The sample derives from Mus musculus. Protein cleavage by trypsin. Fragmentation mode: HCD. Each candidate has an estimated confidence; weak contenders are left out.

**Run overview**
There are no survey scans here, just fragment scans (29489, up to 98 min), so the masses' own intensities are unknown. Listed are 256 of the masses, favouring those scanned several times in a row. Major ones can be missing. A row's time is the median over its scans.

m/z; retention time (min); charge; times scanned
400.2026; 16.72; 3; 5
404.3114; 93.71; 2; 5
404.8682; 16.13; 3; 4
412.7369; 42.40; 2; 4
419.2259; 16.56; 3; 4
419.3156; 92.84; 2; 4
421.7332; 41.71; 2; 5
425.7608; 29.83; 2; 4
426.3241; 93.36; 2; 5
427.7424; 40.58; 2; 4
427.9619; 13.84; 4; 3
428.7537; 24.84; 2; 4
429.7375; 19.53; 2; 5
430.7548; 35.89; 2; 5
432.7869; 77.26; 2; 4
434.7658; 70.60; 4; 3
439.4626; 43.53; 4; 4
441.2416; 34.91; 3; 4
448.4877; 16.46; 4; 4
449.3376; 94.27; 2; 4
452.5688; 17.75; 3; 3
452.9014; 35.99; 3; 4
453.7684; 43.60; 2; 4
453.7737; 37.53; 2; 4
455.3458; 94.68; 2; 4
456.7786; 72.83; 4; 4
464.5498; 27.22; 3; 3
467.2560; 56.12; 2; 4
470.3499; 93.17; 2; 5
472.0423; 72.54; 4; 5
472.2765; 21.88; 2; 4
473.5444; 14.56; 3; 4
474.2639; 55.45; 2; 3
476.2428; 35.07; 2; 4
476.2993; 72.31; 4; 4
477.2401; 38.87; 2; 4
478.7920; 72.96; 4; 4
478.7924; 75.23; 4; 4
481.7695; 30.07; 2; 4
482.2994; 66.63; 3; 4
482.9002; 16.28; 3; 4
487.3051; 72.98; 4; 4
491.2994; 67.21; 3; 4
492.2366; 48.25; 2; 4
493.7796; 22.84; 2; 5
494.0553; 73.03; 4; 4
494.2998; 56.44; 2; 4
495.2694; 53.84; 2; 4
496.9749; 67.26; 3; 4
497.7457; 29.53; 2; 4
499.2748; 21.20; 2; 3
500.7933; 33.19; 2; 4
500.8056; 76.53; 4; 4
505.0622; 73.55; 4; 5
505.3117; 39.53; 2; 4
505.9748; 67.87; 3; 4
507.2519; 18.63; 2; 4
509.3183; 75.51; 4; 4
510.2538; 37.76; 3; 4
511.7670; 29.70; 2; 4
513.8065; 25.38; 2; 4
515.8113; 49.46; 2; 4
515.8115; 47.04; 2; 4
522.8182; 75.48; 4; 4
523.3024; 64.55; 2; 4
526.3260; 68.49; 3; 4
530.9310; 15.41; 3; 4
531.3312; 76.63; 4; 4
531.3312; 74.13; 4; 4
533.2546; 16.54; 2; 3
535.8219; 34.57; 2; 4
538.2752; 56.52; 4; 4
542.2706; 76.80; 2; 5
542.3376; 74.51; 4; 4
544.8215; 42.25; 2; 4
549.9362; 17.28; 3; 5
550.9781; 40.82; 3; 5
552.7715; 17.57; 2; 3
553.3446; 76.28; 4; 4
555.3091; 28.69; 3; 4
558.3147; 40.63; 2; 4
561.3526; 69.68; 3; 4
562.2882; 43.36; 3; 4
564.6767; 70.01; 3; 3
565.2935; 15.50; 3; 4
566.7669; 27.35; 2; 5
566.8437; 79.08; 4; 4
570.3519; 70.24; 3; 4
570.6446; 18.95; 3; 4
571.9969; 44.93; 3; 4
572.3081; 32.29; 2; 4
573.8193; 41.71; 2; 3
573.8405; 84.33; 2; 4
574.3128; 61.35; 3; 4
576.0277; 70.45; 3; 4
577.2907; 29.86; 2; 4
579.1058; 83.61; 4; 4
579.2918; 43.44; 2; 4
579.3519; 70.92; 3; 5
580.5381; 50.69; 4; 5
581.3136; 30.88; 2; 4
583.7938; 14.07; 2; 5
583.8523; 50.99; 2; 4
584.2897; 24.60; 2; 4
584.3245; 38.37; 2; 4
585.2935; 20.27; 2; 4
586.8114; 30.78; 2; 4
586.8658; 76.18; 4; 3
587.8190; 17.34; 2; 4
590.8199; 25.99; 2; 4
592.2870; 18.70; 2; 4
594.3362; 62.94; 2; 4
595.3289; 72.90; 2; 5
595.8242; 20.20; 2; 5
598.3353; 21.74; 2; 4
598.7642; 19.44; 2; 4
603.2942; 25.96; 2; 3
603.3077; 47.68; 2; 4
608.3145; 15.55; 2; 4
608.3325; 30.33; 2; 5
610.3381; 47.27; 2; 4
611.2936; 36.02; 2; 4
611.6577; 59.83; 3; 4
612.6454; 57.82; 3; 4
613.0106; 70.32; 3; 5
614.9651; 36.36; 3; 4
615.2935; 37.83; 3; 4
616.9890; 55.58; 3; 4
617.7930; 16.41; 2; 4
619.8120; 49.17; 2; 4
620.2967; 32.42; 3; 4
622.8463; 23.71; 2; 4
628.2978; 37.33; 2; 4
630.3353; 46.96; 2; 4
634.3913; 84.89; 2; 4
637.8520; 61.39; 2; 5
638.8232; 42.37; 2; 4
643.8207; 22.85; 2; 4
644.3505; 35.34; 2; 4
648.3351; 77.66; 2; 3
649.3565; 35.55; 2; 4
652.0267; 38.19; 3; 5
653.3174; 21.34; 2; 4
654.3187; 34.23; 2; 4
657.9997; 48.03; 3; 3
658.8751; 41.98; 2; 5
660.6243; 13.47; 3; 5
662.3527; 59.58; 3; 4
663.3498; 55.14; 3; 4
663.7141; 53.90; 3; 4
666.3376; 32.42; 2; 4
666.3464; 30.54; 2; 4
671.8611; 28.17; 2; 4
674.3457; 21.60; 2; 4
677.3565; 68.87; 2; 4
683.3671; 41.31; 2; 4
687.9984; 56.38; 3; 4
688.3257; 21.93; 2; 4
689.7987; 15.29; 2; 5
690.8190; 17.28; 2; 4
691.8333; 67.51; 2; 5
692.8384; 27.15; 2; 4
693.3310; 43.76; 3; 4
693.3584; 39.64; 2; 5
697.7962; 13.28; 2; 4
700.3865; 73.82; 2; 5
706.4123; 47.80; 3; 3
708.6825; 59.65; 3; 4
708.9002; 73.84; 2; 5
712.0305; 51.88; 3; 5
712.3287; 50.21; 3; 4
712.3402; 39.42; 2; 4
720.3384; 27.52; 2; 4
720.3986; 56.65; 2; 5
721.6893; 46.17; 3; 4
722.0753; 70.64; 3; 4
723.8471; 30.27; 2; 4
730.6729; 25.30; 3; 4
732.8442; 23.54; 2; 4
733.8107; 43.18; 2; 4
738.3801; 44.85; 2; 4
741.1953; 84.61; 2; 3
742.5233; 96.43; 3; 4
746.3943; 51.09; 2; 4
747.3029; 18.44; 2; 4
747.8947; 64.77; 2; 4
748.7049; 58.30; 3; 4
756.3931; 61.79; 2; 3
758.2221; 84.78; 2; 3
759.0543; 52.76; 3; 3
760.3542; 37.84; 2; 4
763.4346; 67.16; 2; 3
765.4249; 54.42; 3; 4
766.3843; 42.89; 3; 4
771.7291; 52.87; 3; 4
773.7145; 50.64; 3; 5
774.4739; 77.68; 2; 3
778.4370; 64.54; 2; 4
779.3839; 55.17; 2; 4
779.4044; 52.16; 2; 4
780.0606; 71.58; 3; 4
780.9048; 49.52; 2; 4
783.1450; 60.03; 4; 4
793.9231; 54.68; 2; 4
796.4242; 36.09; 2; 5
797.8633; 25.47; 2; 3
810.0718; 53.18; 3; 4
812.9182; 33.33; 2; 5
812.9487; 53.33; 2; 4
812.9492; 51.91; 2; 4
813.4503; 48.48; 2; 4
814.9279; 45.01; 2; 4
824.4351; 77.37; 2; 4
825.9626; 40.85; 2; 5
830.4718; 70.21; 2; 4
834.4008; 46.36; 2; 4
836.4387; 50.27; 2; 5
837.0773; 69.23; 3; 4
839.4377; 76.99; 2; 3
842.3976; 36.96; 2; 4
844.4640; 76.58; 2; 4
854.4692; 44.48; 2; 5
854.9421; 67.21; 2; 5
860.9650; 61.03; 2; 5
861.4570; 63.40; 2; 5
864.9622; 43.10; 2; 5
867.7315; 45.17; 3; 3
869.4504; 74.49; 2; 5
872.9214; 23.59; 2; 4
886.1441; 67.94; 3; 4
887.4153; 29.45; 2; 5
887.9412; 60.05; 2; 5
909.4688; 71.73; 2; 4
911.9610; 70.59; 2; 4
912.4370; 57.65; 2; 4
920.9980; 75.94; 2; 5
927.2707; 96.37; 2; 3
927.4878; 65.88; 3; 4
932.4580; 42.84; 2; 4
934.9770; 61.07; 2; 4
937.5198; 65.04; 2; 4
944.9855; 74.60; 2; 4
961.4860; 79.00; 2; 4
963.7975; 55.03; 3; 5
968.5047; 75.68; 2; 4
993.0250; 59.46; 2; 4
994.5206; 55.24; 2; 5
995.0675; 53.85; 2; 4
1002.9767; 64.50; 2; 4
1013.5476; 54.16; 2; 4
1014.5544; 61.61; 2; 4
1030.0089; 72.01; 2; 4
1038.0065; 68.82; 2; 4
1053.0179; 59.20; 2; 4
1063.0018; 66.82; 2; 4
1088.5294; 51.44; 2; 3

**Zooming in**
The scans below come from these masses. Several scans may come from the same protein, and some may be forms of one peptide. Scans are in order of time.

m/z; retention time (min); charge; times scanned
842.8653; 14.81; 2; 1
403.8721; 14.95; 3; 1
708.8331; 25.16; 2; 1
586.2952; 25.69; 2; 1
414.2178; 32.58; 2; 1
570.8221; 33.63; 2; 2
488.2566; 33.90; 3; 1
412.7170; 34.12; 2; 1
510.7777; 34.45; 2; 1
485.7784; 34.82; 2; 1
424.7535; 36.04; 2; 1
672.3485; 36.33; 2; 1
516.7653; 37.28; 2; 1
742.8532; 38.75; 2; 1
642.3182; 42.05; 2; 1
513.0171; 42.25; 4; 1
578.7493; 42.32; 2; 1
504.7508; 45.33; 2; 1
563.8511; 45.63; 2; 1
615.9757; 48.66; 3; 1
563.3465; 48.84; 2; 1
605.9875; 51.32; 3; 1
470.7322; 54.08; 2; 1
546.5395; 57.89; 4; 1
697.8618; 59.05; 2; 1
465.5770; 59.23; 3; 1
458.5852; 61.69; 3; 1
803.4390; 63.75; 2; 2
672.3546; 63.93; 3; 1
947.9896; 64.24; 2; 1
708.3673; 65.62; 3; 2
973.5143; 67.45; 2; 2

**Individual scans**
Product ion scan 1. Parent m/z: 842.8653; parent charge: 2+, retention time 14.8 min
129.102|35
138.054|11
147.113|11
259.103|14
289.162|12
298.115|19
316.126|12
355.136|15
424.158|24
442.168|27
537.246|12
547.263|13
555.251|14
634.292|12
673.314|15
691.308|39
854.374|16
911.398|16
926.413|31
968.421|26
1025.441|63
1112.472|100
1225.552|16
Peak assignments:
mz,ion
259.103,b4
289.162,y3
298.115,b5-18
316.126,b5
355.136,b6-18
442.168,b7-18
547.263,y7
555.251,b8-18
634.292,y8
691.308,y9
854.374,y10
911.398,y11
968.421,y12
1025.441,y13
1112.472,y14
1225.552,y15
Ranking: {"GSGGGGSISGGGYGSGGGSGGR": "very high, 99%"}

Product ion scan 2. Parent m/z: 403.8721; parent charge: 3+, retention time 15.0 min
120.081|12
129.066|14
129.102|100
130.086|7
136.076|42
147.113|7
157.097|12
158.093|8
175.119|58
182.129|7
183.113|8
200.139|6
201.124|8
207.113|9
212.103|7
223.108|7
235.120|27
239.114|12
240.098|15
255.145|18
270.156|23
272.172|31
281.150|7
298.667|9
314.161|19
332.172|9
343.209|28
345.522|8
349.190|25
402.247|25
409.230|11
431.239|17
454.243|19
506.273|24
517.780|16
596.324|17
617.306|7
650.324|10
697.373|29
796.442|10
Peak assignments:
mz,ion
136.076,Y immonium
158.093,y1-17
175.119,y1
235.120,b2
255.145,y2-17
272.172,y2
314.161,b3-18
332.172,b3
343.209,y3
431.239,b4
506.273,y4
617.306,b6
650.324,y6
Ranking: {"HPPVEGSYAPR": "very high, 99%"}

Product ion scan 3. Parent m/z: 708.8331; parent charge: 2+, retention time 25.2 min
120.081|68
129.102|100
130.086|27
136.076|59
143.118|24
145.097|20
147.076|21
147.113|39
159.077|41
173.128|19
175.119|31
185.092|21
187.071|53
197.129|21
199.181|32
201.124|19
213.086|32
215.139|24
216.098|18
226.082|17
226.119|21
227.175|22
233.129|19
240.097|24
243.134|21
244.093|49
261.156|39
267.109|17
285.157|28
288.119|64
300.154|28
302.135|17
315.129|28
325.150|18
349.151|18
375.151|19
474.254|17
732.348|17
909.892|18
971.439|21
Peak assignments:
mz,ion
129.102,y1-18
130.086,y1-17
147.113,y1
159.077,a2
187.071,b2
261.156,y2
300.154,b3
732.348,y6
971.439,y8-17
Ranking: {"DALEQQEDNINK": "high, 85%"}

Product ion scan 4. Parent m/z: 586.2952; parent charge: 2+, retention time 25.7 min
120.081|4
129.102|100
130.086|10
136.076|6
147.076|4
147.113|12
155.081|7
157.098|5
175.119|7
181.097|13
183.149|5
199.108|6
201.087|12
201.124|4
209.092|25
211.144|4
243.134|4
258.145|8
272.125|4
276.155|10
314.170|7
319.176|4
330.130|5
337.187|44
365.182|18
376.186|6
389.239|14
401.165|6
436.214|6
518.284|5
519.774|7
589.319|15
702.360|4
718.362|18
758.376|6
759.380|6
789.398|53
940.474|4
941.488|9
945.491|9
Peak assignments:
mz,ion
129.102,y1-18
130.086,y1-17
147.113,y1
155.081,int(PG)
157.098,int(GV)
199.108,a2
201.087,int(AE)
209.092,b2-18
243.134,int(EL)
258.145,y2-18
272.125,int(AEA)
276.155,y2
314.170,int(AEL)
330.130,int(EAE)
365.182,b4-18
389.239,y3
401.165,int(AEAE)
518.284,y4
589.319,y5
718.362,y6
789.398,y7
945.491,y9
Ranking: {"EPGVAEAELEK": "very high, 99%"}

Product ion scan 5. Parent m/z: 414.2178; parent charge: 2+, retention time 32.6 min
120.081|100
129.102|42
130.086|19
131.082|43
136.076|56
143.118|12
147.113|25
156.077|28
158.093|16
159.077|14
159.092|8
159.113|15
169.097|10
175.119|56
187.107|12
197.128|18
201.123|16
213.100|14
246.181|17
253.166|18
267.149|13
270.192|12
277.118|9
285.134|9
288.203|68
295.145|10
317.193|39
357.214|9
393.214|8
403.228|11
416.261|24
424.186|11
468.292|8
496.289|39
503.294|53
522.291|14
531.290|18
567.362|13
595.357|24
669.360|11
Peak assignments:
mz,ion
120.081,F immonium
129.102,y1-18
130.086,y1-17
131.082,a2
147.113,y1
159.077,b2
246.181,y2
357.214,y3-18
424.186,int(FFE)
522.291,y4
669.360,y5
Ranking: {"SAFFEVK": "moderate, 75%"}

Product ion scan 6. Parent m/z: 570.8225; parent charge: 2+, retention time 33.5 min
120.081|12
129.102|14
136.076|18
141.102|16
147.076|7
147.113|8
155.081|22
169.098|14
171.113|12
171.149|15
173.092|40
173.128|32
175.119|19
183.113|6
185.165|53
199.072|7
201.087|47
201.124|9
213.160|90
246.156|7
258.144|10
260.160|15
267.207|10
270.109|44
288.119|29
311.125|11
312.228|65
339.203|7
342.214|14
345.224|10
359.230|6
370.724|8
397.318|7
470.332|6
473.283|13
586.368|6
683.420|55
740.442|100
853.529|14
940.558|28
Peak assignments:
mz,ion
155.081,int(GP)
171.113,int(LG)
173.092,a2
173.128,int(SL-28)
175.119,y1
183.113,int(SL-18)
201.087,b2
201.124,int(SL)
246.156,y2
258.144,int(SLG)
270.109,b3-18
288.119,b3
339.203,int(PLQ)
342.214,y6^2+
345.224,y3
370.724,y7^2+
473.283,y4
586.368,y5
683.420,y6
740.442,y7
853.529,y8
940.558,y9
Ranking: {"AESLGPLQVAR": "very high, 99%"}

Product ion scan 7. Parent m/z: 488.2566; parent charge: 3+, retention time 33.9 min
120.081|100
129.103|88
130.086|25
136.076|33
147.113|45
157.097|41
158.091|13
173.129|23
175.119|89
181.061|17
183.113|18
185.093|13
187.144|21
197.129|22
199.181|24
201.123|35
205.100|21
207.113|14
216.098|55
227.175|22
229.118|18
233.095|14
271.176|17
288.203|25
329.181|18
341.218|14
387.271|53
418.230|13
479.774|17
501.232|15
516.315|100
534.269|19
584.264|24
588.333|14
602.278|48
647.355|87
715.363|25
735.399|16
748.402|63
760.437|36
Peak assignments:
mz,ion
158.091,y1-17
175.119,y1
183.113,b2-17
185.093,b4-17^2+
201.123,int(EV-28)
205.100,int(TM-28)
229.118,int(EV)
233.095,int(TM)
271.176,y2-17
288.203,y2
329.181,b3
387.271,y3
501.232,b5
516.315,y4
584.264,b6-18
602.278,b6
647.355,y5
715.363,b7
748.402,y6
Ranking: {"KAEGDTLTMEVLR": "very high, 99%"}

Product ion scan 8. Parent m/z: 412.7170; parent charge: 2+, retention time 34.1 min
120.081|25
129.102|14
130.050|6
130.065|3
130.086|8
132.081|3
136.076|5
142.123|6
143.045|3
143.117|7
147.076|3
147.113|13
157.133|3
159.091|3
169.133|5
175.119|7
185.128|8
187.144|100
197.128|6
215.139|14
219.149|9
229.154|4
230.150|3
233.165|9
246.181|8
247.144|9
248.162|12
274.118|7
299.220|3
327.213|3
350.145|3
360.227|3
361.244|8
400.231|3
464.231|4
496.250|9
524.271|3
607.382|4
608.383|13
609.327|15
Peak assignments:
mz,ion
120.081,F immonium
496.250,y4
609.327,y5
Ranking: {"NTLSSRF": "low, 55%"}

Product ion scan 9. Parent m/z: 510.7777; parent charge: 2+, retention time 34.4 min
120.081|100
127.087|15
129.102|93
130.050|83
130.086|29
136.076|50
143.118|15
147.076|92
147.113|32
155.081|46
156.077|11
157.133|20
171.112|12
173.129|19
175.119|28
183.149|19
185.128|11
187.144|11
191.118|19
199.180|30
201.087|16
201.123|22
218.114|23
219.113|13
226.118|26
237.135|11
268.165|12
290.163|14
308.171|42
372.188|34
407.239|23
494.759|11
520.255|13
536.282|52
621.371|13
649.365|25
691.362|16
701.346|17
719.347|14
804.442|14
Peak assignments:
mz,ion
130.050,y1-17
143.118,a2
147.076,y1
171.112,b2
201.087,y2-17
218.114,y2
226.118,int(PGA)
268.165,int(IPG)
290.163,b3-18
308.171,b3
372.188,y4
407.239,b4
536.282,b5
621.371,a6
649.365,b6
Ranking: {"GIHVEIPGAQ": "very high, 99%"}

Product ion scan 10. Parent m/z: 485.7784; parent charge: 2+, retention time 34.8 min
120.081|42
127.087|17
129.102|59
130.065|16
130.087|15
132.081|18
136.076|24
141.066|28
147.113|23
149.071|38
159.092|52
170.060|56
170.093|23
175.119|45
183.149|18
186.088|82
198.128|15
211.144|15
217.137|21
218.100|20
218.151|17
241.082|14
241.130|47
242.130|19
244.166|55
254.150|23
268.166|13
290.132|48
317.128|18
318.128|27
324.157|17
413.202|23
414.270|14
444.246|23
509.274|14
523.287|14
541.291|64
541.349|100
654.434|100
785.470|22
Peak assignments:
mz,ion
175.119,y1
186.088,b3
268.166,int(LGP)
317.128,b4
541.349,y5
654.434,y6
785.470,y7
Ranking: {"GGAMLGPLVR": "high, 90%"}

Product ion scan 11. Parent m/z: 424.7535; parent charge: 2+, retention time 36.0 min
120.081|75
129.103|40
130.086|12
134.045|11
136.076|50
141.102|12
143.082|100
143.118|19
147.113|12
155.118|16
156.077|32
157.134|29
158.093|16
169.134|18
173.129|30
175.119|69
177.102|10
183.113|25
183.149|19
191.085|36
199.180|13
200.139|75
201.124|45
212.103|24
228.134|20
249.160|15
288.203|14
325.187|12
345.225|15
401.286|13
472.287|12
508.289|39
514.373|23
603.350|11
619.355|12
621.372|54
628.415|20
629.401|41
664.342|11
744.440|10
Peak assignments:
mz,ion
136.076,Y immonium
158.093,y1-17
175.119,y1
200.139,a2
228.134,b2
508.289,y4
621.372,y5
Ranking: {"NLIGIYR": "low, 45%", "LNIFSVR": "very low, 5%", "NLLYLGR": "very low, 5%"}

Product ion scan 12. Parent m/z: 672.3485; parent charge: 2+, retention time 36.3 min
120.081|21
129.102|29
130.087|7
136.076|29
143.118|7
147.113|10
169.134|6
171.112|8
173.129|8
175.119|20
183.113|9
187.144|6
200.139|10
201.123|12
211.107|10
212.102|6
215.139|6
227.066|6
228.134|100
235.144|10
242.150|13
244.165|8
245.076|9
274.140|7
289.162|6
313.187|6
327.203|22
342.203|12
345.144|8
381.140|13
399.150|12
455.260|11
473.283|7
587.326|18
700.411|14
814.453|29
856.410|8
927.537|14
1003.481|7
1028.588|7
Peak assignments:
mz,ion
175.119,y1
227.066,b2-18
245.076,b2
289.162,y2
399.150,b4-18
455.260,int(LNLN)
473.283,y4
587.326,y5
700.411,y6
814.453,y7
927.537,y8
1028.588,y9
Ranking: {"EDATLNLNAINR": "very high, 99%"}

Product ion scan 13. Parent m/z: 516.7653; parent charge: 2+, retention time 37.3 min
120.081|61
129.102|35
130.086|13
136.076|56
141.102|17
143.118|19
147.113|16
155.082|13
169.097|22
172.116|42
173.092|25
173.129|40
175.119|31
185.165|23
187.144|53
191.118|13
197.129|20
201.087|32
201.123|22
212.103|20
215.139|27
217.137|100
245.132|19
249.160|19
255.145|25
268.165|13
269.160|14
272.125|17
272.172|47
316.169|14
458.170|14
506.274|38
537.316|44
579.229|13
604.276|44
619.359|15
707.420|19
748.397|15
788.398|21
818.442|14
Peak assignments:
mz,ion
129.102,y1-18
130.086,y1-17
147.113,y1
217.137,a2
245.132,b2
316.169,b3
458.170,int(PNMD)
604.276,y5
788.398,y7
Ranking: {"MIALPNMDK": "moderate, 70%"}

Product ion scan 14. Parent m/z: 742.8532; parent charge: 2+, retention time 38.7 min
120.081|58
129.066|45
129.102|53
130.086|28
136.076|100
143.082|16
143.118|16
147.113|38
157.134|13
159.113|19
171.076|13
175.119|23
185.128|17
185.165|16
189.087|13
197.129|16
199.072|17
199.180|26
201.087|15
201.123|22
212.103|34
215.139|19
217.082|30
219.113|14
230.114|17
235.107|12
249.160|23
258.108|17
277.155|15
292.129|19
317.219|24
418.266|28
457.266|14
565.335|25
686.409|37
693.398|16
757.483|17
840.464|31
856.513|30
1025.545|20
Peak assignments:
mz,ion
120.081,F immonium
129.066,b2
129.102,y1-18
130.086,y1-17
147.113,y1
230.114,a3
258.108,b3
317.219,y3
418.266,y4
565.335,y5
693.398,y6
840.464,y7
1025.545,y9
Ranking: {"GAESDGQFQFTGIK": "very high, 99%"}

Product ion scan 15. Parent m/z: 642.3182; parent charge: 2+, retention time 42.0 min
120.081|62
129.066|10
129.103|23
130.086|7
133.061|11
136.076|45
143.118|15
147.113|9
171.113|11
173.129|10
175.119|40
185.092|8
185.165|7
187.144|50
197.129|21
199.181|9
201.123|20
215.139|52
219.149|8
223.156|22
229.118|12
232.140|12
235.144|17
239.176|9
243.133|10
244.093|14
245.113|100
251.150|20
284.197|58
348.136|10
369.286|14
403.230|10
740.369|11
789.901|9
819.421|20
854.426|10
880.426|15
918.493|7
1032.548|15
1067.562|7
Peak assignments: no ion series assigned
Ranking: no confident match

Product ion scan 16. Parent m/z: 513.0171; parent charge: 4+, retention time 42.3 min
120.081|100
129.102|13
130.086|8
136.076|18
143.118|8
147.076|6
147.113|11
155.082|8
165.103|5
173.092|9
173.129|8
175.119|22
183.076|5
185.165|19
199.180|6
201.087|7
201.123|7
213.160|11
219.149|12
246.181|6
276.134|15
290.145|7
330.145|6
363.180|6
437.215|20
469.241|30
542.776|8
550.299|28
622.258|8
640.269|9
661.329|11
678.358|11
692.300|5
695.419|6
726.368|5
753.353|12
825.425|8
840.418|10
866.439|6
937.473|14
Peak assignments:
mz,ion
120.081,F immonium
129.102,y1-18
130.086,y1-17
147.113,y1
155.082,int(AT-18)
173.092,int(AT)
185.165,int(LV-28)
213.160,int(LV)
246.181,y2
469.241,y8^2+
542.776,y9^2+
622.258,b7-18
640.269,b7
692.300,int(PNDDLH)
753.353,b8
840.418,y7
866.439,b9
937.473,y8
Ranking: {"TDHGATGILVFPNDDLHVK": "very high, 99%"}

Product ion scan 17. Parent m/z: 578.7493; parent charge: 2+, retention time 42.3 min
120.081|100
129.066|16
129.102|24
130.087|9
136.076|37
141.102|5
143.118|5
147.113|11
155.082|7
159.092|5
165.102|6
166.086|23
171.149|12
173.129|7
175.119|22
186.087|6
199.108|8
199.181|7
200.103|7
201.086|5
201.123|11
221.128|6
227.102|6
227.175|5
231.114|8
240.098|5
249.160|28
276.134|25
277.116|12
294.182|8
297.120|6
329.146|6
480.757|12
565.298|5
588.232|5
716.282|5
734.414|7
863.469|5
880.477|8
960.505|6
Peak assignments:
mz,ion
120.081,F immonium
129.066,b2
166.086,y1
200.103,b3
276.134,y2-18
277.116,y2-17
329.146,b4
588.232,b7
716.282,b8
Ranking: {"AGAESDGQFQF": "very high, 99%"}

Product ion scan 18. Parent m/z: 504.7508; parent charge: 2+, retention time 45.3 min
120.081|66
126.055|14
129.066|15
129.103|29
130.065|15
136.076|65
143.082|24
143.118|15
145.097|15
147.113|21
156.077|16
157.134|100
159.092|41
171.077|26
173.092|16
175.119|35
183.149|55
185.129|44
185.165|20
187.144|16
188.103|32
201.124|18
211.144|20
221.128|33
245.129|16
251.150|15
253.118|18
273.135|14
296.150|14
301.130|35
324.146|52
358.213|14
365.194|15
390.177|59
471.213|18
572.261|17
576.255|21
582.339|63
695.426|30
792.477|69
Peak assignments:
mz,ion
120.081,F immonium
136.076,Y immonium
157.134,a2
159.092,W immonium
185.129,b2
253.118,y2
390.177,y3
471.213,int(FWH)
572.261,int(TFWH)
576.255,y4
Ranking: {"LATFWHYA": "low, 60%"}

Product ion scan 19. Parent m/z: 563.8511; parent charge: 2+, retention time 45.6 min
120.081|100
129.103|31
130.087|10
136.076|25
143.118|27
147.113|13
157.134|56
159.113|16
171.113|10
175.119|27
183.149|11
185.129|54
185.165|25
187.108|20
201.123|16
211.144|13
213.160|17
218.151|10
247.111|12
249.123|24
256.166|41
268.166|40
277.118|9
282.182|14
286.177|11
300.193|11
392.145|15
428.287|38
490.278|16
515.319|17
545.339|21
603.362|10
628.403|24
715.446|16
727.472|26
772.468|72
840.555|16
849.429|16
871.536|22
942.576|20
Peak assignments:
mz,ion
157.134,a2
175.119,y1
185.129,b2
256.166,b3
545.339,y5
715.446,y7
772.468,y8
871.536,y9
942.576,y10
Ranking: {"ALAVGGLGSIIR": "very high, 99%"}

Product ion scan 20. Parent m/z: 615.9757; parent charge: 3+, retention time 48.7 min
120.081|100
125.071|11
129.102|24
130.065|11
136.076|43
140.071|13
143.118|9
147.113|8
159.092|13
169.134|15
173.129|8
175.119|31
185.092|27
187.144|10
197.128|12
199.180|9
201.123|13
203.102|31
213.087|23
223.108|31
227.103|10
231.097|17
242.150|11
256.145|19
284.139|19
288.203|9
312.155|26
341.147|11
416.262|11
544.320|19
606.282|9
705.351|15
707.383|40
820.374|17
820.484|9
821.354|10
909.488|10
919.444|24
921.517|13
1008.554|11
Peak assignments:
mz,ion
136.076,Y immonium
159.092,W immonium
175.119,y1
203.102,a2
213.087,b2-18
231.097,b2
288.203,y2
341.147,int(PEN)
416.262,y3
544.320,y4
707.383,y5
921.517,y7
Ranking: {"TEPWPENATLYQQLR": "very high, 99%"}

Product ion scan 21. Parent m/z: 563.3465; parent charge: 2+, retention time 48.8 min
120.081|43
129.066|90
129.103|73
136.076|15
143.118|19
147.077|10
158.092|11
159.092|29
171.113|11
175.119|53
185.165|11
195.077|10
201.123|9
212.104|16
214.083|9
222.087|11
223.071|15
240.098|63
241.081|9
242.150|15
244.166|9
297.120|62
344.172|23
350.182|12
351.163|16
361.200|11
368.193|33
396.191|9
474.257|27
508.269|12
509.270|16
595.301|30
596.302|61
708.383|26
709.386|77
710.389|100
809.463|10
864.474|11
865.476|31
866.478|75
Peak assignments:
mz,ion
129.103,y1-18
143.118,a2
171.113,b2
242.150,b3
474.257,y4
Ranking: {"GLAALLLPETK": "very low, 35%"}

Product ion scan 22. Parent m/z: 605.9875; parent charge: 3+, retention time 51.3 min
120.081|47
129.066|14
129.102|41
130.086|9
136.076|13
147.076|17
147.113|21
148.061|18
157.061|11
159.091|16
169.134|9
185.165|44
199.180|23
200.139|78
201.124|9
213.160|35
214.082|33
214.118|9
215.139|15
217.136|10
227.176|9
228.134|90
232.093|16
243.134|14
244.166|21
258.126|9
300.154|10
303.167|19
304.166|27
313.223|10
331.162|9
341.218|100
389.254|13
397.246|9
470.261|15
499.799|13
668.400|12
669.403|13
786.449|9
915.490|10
Peak assignments:
mz,ion
120.081,F immonium
129.102,y1-18
130.086,y1-17
147.076,a2
147.113,y1
157.061,b2-18
214.082,b3-18
232.093,b3
300.154,int(IEG)
303.167,a4
331.162,b4
786.449,y6
915.490,y7
Ranking: {"SSGVIEGASIEHFLLEK": "high, 90%"}

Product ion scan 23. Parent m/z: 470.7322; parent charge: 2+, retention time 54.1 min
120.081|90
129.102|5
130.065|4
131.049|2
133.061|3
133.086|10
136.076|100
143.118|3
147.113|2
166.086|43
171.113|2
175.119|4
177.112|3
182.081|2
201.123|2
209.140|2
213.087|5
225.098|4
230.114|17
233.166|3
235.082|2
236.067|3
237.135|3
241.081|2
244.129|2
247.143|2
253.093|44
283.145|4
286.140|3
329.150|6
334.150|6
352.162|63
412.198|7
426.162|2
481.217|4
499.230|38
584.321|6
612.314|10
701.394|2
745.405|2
Peak assignments:
mz,ion
120.081,F immonium
136.076,Y immonium
166.086,y1
209.140,int(HV-28)
225.098,a2
235.082,b2-18
237.135,int(HV)
247.143,int(VF)
253.093,b2
329.150,y2
334.150,b3-18
352.162,b3
481.217,b4-18
499.230,b4
584.321,a5
612.314,b5
Ranking: {"DHVFIYF": "high, 95%"}

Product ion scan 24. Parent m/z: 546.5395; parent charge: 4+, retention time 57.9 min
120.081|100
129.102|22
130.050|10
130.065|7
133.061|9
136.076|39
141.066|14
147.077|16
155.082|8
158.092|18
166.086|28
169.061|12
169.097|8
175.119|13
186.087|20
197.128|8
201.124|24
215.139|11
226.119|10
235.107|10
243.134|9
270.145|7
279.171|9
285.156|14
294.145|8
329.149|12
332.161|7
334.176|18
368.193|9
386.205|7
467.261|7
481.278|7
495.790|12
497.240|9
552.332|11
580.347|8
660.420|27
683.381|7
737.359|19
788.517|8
Peak assignments:
mz,ion
120.081,F immonium
158.092,a2
169.061,b2-17
175.119,y1
186.087,b2
495.790,y8^2+
552.332,y9^2+
660.420,y5
683.381,y11^2+
788.517,y6
Ranking: {"ANPGFSMLDFLSDKPFIKR": "high, 90%"}

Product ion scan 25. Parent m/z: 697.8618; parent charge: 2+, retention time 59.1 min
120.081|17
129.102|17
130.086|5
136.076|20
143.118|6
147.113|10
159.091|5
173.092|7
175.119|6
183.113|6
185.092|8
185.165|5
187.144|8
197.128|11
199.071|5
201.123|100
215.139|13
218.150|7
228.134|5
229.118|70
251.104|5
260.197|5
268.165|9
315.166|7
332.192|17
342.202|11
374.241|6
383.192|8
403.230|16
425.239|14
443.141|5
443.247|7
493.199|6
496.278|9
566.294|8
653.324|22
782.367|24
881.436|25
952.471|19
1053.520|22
Peak assignments:
mz,ion
129.102,y1-18
130.086,y1-17
136.076,Y immonium
147.113,y1
173.092,int(TA)
187.144,int(LT-28)
197.128,int(LT-18)
201.123,a2
215.139,int(LT)
218.150,y2
229.118,b2
251.104,int(SY)
315.166,y3-17
332.192,y3
342.202,b3
403.230,y4
425.239,b4-18
443.247,b4
496.278,b5-18
566.294,y5
653.324,y6
782.367,y7
881.436,y8
952.471,y9
1053.520,y10
Ranking: {"DLLTAVESYANAK": "very high, 99%"}

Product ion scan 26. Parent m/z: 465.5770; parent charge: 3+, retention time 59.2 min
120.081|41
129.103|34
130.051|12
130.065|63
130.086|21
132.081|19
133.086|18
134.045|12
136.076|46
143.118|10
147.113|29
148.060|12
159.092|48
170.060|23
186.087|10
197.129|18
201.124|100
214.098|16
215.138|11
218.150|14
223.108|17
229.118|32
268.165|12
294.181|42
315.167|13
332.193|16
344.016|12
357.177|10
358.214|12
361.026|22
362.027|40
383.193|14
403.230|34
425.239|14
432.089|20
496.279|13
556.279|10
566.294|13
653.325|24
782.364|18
The same neutral mass as scan 25, at another charge and at about the same time. The peaks in common include that scan's b2, y1, y2, y3, y4, y5, y6 and y7.
Peak assignments:
mz,ion
129.103,y1-18
130.086,y1-17
136.076,Y immonium
147.113,y1
186.087,int(AN)
197.129,int(LT-18)
201.124,a2
215.138,int(LT)
218.150,y2
229.118,b2
315.167,y3-17
332.193,y3
403.230,y4
425.239,b4-18
496.279,b5-18
566.294,y5
653.325,y6
782.364,y7
Ranking: {"DLLTAVESYANAK": "very high, 99%"}

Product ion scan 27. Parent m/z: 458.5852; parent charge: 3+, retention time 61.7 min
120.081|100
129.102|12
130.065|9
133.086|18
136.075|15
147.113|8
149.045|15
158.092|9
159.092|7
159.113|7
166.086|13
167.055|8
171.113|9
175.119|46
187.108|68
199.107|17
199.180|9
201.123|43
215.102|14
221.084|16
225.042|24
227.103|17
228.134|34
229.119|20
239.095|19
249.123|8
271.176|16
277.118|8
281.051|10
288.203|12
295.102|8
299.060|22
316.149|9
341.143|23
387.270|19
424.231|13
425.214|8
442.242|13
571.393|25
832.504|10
Peak assignments:
mz,ion
120.081,F immonium
158.092,y1-17
171.113,int(AV)
175.119,y1
187.108,a2
199.107,int(TP)
201.123,int(VT)
215.102,b2
227.103,int(PE)
271.176,y2-17
288.203,y2
316.149,b3
341.143,int(PEN)
387.270,y3
571.393,y5
832.504,y7
Ranking: {"DVTPENFLAVLR": "very high, 99%"}

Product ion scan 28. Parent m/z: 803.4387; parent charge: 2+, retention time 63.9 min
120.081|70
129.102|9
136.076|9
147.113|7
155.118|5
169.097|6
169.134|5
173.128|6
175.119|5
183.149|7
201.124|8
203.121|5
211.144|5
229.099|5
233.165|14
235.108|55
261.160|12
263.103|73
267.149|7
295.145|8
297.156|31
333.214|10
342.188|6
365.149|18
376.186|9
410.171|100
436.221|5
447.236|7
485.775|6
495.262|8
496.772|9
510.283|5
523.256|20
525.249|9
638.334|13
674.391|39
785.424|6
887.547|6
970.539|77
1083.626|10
Peak assignments:
mz,ion
120.081,F immonium
129.102,y1-18
147.113,y1
169.097,int(PA)
173.128,int(IS-28)
183.149,int(LP-28)
201.124,int(IS)
211.144,int(LP)
229.099,int(PM)
233.165,int(FL-28)
235.108,a2
261.160,int(FL)
263.103,b2
267.149,int(FF-28)
295.145,int(FF)
297.156,int(PAQ)
333.214,y3
342.188,int(PMI)
410.171,b3
485.775,y9^2+
495.262,a4
523.256,b4
525.249,int(PAQPM)
638.334,int(PAQPMI)
674.391,y6
785.424,y7-17
970.539,y9
1083.626,y10
Ranking: {"DFFLLPAQPMISVK": "very high, 99%"}

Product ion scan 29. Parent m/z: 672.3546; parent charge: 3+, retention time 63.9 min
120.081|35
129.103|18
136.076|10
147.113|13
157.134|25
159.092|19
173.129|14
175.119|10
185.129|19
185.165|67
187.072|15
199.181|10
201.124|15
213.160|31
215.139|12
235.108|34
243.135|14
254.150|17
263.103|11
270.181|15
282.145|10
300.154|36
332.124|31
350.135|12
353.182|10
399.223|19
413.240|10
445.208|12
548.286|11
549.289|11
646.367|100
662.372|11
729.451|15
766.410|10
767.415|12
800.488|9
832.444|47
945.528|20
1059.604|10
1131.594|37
Peak assignments:
mz,ion
129.103,y1-18
147.113,y1
187.072,b2
282.145,b3-18
300.154,b3
353.182,b4-18
729.451,y6
800.488,y7
Ranking: {"EGIAAGGVMDVNTALQEVLK": "high, 90%"}

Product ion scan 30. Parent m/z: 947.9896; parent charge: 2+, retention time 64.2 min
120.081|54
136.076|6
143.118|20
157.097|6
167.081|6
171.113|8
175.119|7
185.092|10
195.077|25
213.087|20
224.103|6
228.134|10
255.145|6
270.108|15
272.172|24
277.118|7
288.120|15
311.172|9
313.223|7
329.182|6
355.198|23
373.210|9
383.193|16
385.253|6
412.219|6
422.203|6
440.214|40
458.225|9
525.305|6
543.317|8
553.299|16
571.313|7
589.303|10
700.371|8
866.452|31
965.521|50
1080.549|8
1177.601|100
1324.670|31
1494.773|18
Peak assignments:
mz,ion
120.081,F immonium
136.076,Y immonium
143.118,int(GI-28)
157.097,int(VG)
171.113,int(GI)
175.119,y1
213.087,b2-18
228.134,int(GIG)
255.145,y2-17
270.108,b3-18
272.172,y2
288.120,b3
329.182,int(TGIG)
383.193,b4-18
385.253,y3
440.214,b5-18
458.225,b5
543.317,a6
553.299,b6-18
571.313,b6
589.303,y11^2+
700.371,b7-18
866.452,y8
965.521,y9
1080.549,y10
1177.601,y11
1324.670,y12
1494.773,y14
Ranking: {"ETGIGLFPDVGGGYFLPR": "very high, 99%"}

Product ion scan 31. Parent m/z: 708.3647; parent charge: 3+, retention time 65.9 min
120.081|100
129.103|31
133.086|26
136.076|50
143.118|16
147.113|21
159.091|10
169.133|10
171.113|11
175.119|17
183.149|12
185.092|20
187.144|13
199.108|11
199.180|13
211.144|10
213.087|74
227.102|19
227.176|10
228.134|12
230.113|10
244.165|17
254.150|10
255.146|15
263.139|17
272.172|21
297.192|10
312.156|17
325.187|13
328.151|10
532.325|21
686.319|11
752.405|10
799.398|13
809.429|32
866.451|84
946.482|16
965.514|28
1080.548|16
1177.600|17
Relative to scan 30, the neutral mass is about 228.11 Da heavier. Recurring here: that scan's y1, y2, y8, y9, y10 and y11. Moved by the same mass: that scan's b5 to 686.319 (b7 here).
Peak assignments:
mz,ion
120.081,F immonium
136.076,Y immonium
143.118,int(GI-28)
171.113,int(GI)
175.119,y1
183.149,int(LP-28)
185.092,int(PD-28)
199.108,int(PE-28)
211.144,int(LP)
213.087,int(PD)
227.102,int(PE)
228.134,int(GIG)
255.146,y2-17
272.172,y2
312.156,int(PDV)
328.151,int(PET)
532.325,y4
686.319,b7
752.405,y6
799.398,b8
809.429,y7
866.451,y8
965.514,y9
1080.548,y10
1177.600,y11
Ranking: {"MPETGIGLFPDVGGGYFLPR": "high, 90%"}

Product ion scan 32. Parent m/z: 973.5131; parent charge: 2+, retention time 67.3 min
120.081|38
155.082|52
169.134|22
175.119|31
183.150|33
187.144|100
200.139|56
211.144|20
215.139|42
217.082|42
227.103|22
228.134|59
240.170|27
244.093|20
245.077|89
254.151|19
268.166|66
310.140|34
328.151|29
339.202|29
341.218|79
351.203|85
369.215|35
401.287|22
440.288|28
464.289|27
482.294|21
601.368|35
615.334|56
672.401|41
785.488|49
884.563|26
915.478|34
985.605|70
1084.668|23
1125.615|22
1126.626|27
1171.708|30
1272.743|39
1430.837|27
Peak assignments:
mz,ion
175.119,y1
217.082,a2
245.077,b2
401.287,y3
601.368,y5
672.401,y6
785.488,y7
884.563,y8
985.605,y9
1084.668,y10
1171.708,y11
1272.743,y12
1430.837,y14
Ranking: {"DEVGDGTTSVTVLAAELLR": "high, 90%"}

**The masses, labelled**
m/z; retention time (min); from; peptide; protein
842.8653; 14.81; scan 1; GSGGGGSISGGGYGSGGGSGGR; KRT2 of Homo sapiens (or a close relative), a contaminant
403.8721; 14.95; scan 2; HPPVEGSYAPR; Snd1
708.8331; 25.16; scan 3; DALEQQEDNINK; Arl6ip5
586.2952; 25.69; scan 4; EPGVAEAELEK; Ephx2
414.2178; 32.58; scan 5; SAFFEVK (uncertain); Myo7b (or a close relative), if the peptide is right
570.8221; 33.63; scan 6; AESLGPLQVAR; Etfb
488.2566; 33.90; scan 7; KAEGDTLTMEVLR; Slc22a12
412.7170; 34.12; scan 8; NTLSSRF (uncertain); Arpc5l, if the peptide is right
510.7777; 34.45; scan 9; GIHVEIPGAQ; Etfb
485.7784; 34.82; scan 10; GGAMLGPLVR; Slc22a12
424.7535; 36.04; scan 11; NLIGIYR (only a guess); -
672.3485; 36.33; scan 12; EDATLNLNAINR; Aldob
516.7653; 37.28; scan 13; MIALPNMDK (uncertain); Kmo, if the peptide is right
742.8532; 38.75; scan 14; GAESDGQFQFTGIK; Atp5mk
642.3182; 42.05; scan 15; not assigned; -
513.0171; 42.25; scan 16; TDHGATGILVFPNDDLHVK; Lgmn
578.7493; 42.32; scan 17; AGAESDGQFQF; Atp5mk
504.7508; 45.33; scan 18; LATFWHYA (uncertain); Atp5mg, if the peptide is right
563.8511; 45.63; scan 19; ALAVGGLGSIIR; Arpc5l
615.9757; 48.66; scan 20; TEPWPENATLYQQLR; Mtx2
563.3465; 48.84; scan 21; GLAALLLPETK (only a guess); Slc22a12, if the peptide is right
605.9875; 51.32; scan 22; SSGVIEGASIEHFLLEK; Myo7b
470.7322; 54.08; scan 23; DHVFIYF; Lgmn
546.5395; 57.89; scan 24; ANPGFSMLDFLSDKPFIKR; Apmap
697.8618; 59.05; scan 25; DLLTAVESYANAK; Kmo
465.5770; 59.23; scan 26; DLLTAVESYANAK; Kmo
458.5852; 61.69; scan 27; DVTPENFLAVLR; Lgmn
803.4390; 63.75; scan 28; DFFLLPAQPMISVK; Kmo
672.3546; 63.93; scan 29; EGIAAGGVMDVNTALQEVLK; Rps12
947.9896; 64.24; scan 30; ETGIGLFPDVGGGYFLPR; Hibch
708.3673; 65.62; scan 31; MPETGIGLFPDVGGGYFLPR; Hibch
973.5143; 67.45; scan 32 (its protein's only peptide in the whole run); DEVGDGTTSVTVLAAELLR; Cct2 (rests on one peptide)

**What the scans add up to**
- Scans 6 and 9: 2 peptides of Electron transfer flavoprotein subunit beta (Etfb, Q9DCW4). These scans cover residues 86-106 of its 255 residues.
- Scans 7 and 10: 2 peptides of Solute carrier family 22 member 12 (Slc22a12, Q8CFZ5). These scans cover residues 309-321 and 478-487 of its 553 residues. Scan 21 may belong here too.
- Scans 14 and 17: 2 peptides of ATP synthase F(0) complex subunit k, mitochondrial (Atp5mk, Q78IK2). These scans cover residues 2-16 of its 58 residues.
- Scans 16, 23 and 27: 3 peptides of Legumain (Lgmn, O89017). These scans cover residues 109-120 and 141-166 of its 435 residues.
- Scans 25, 26 and 28: 2 peptides of Kynurenine 3-monooxygenase (Kmo, Q91WN4). These scans cover residues 117-129 and 276-289 of its 479 residues. Scan 13 may belong here too.
- Scans 30 and 31: 2 peptides of 3-hydroxyisobutyryl-CoA hydrolase, mitochondrial (Hibch, Q8QZS1). These scans cover residues 166-185 of its 385 residues.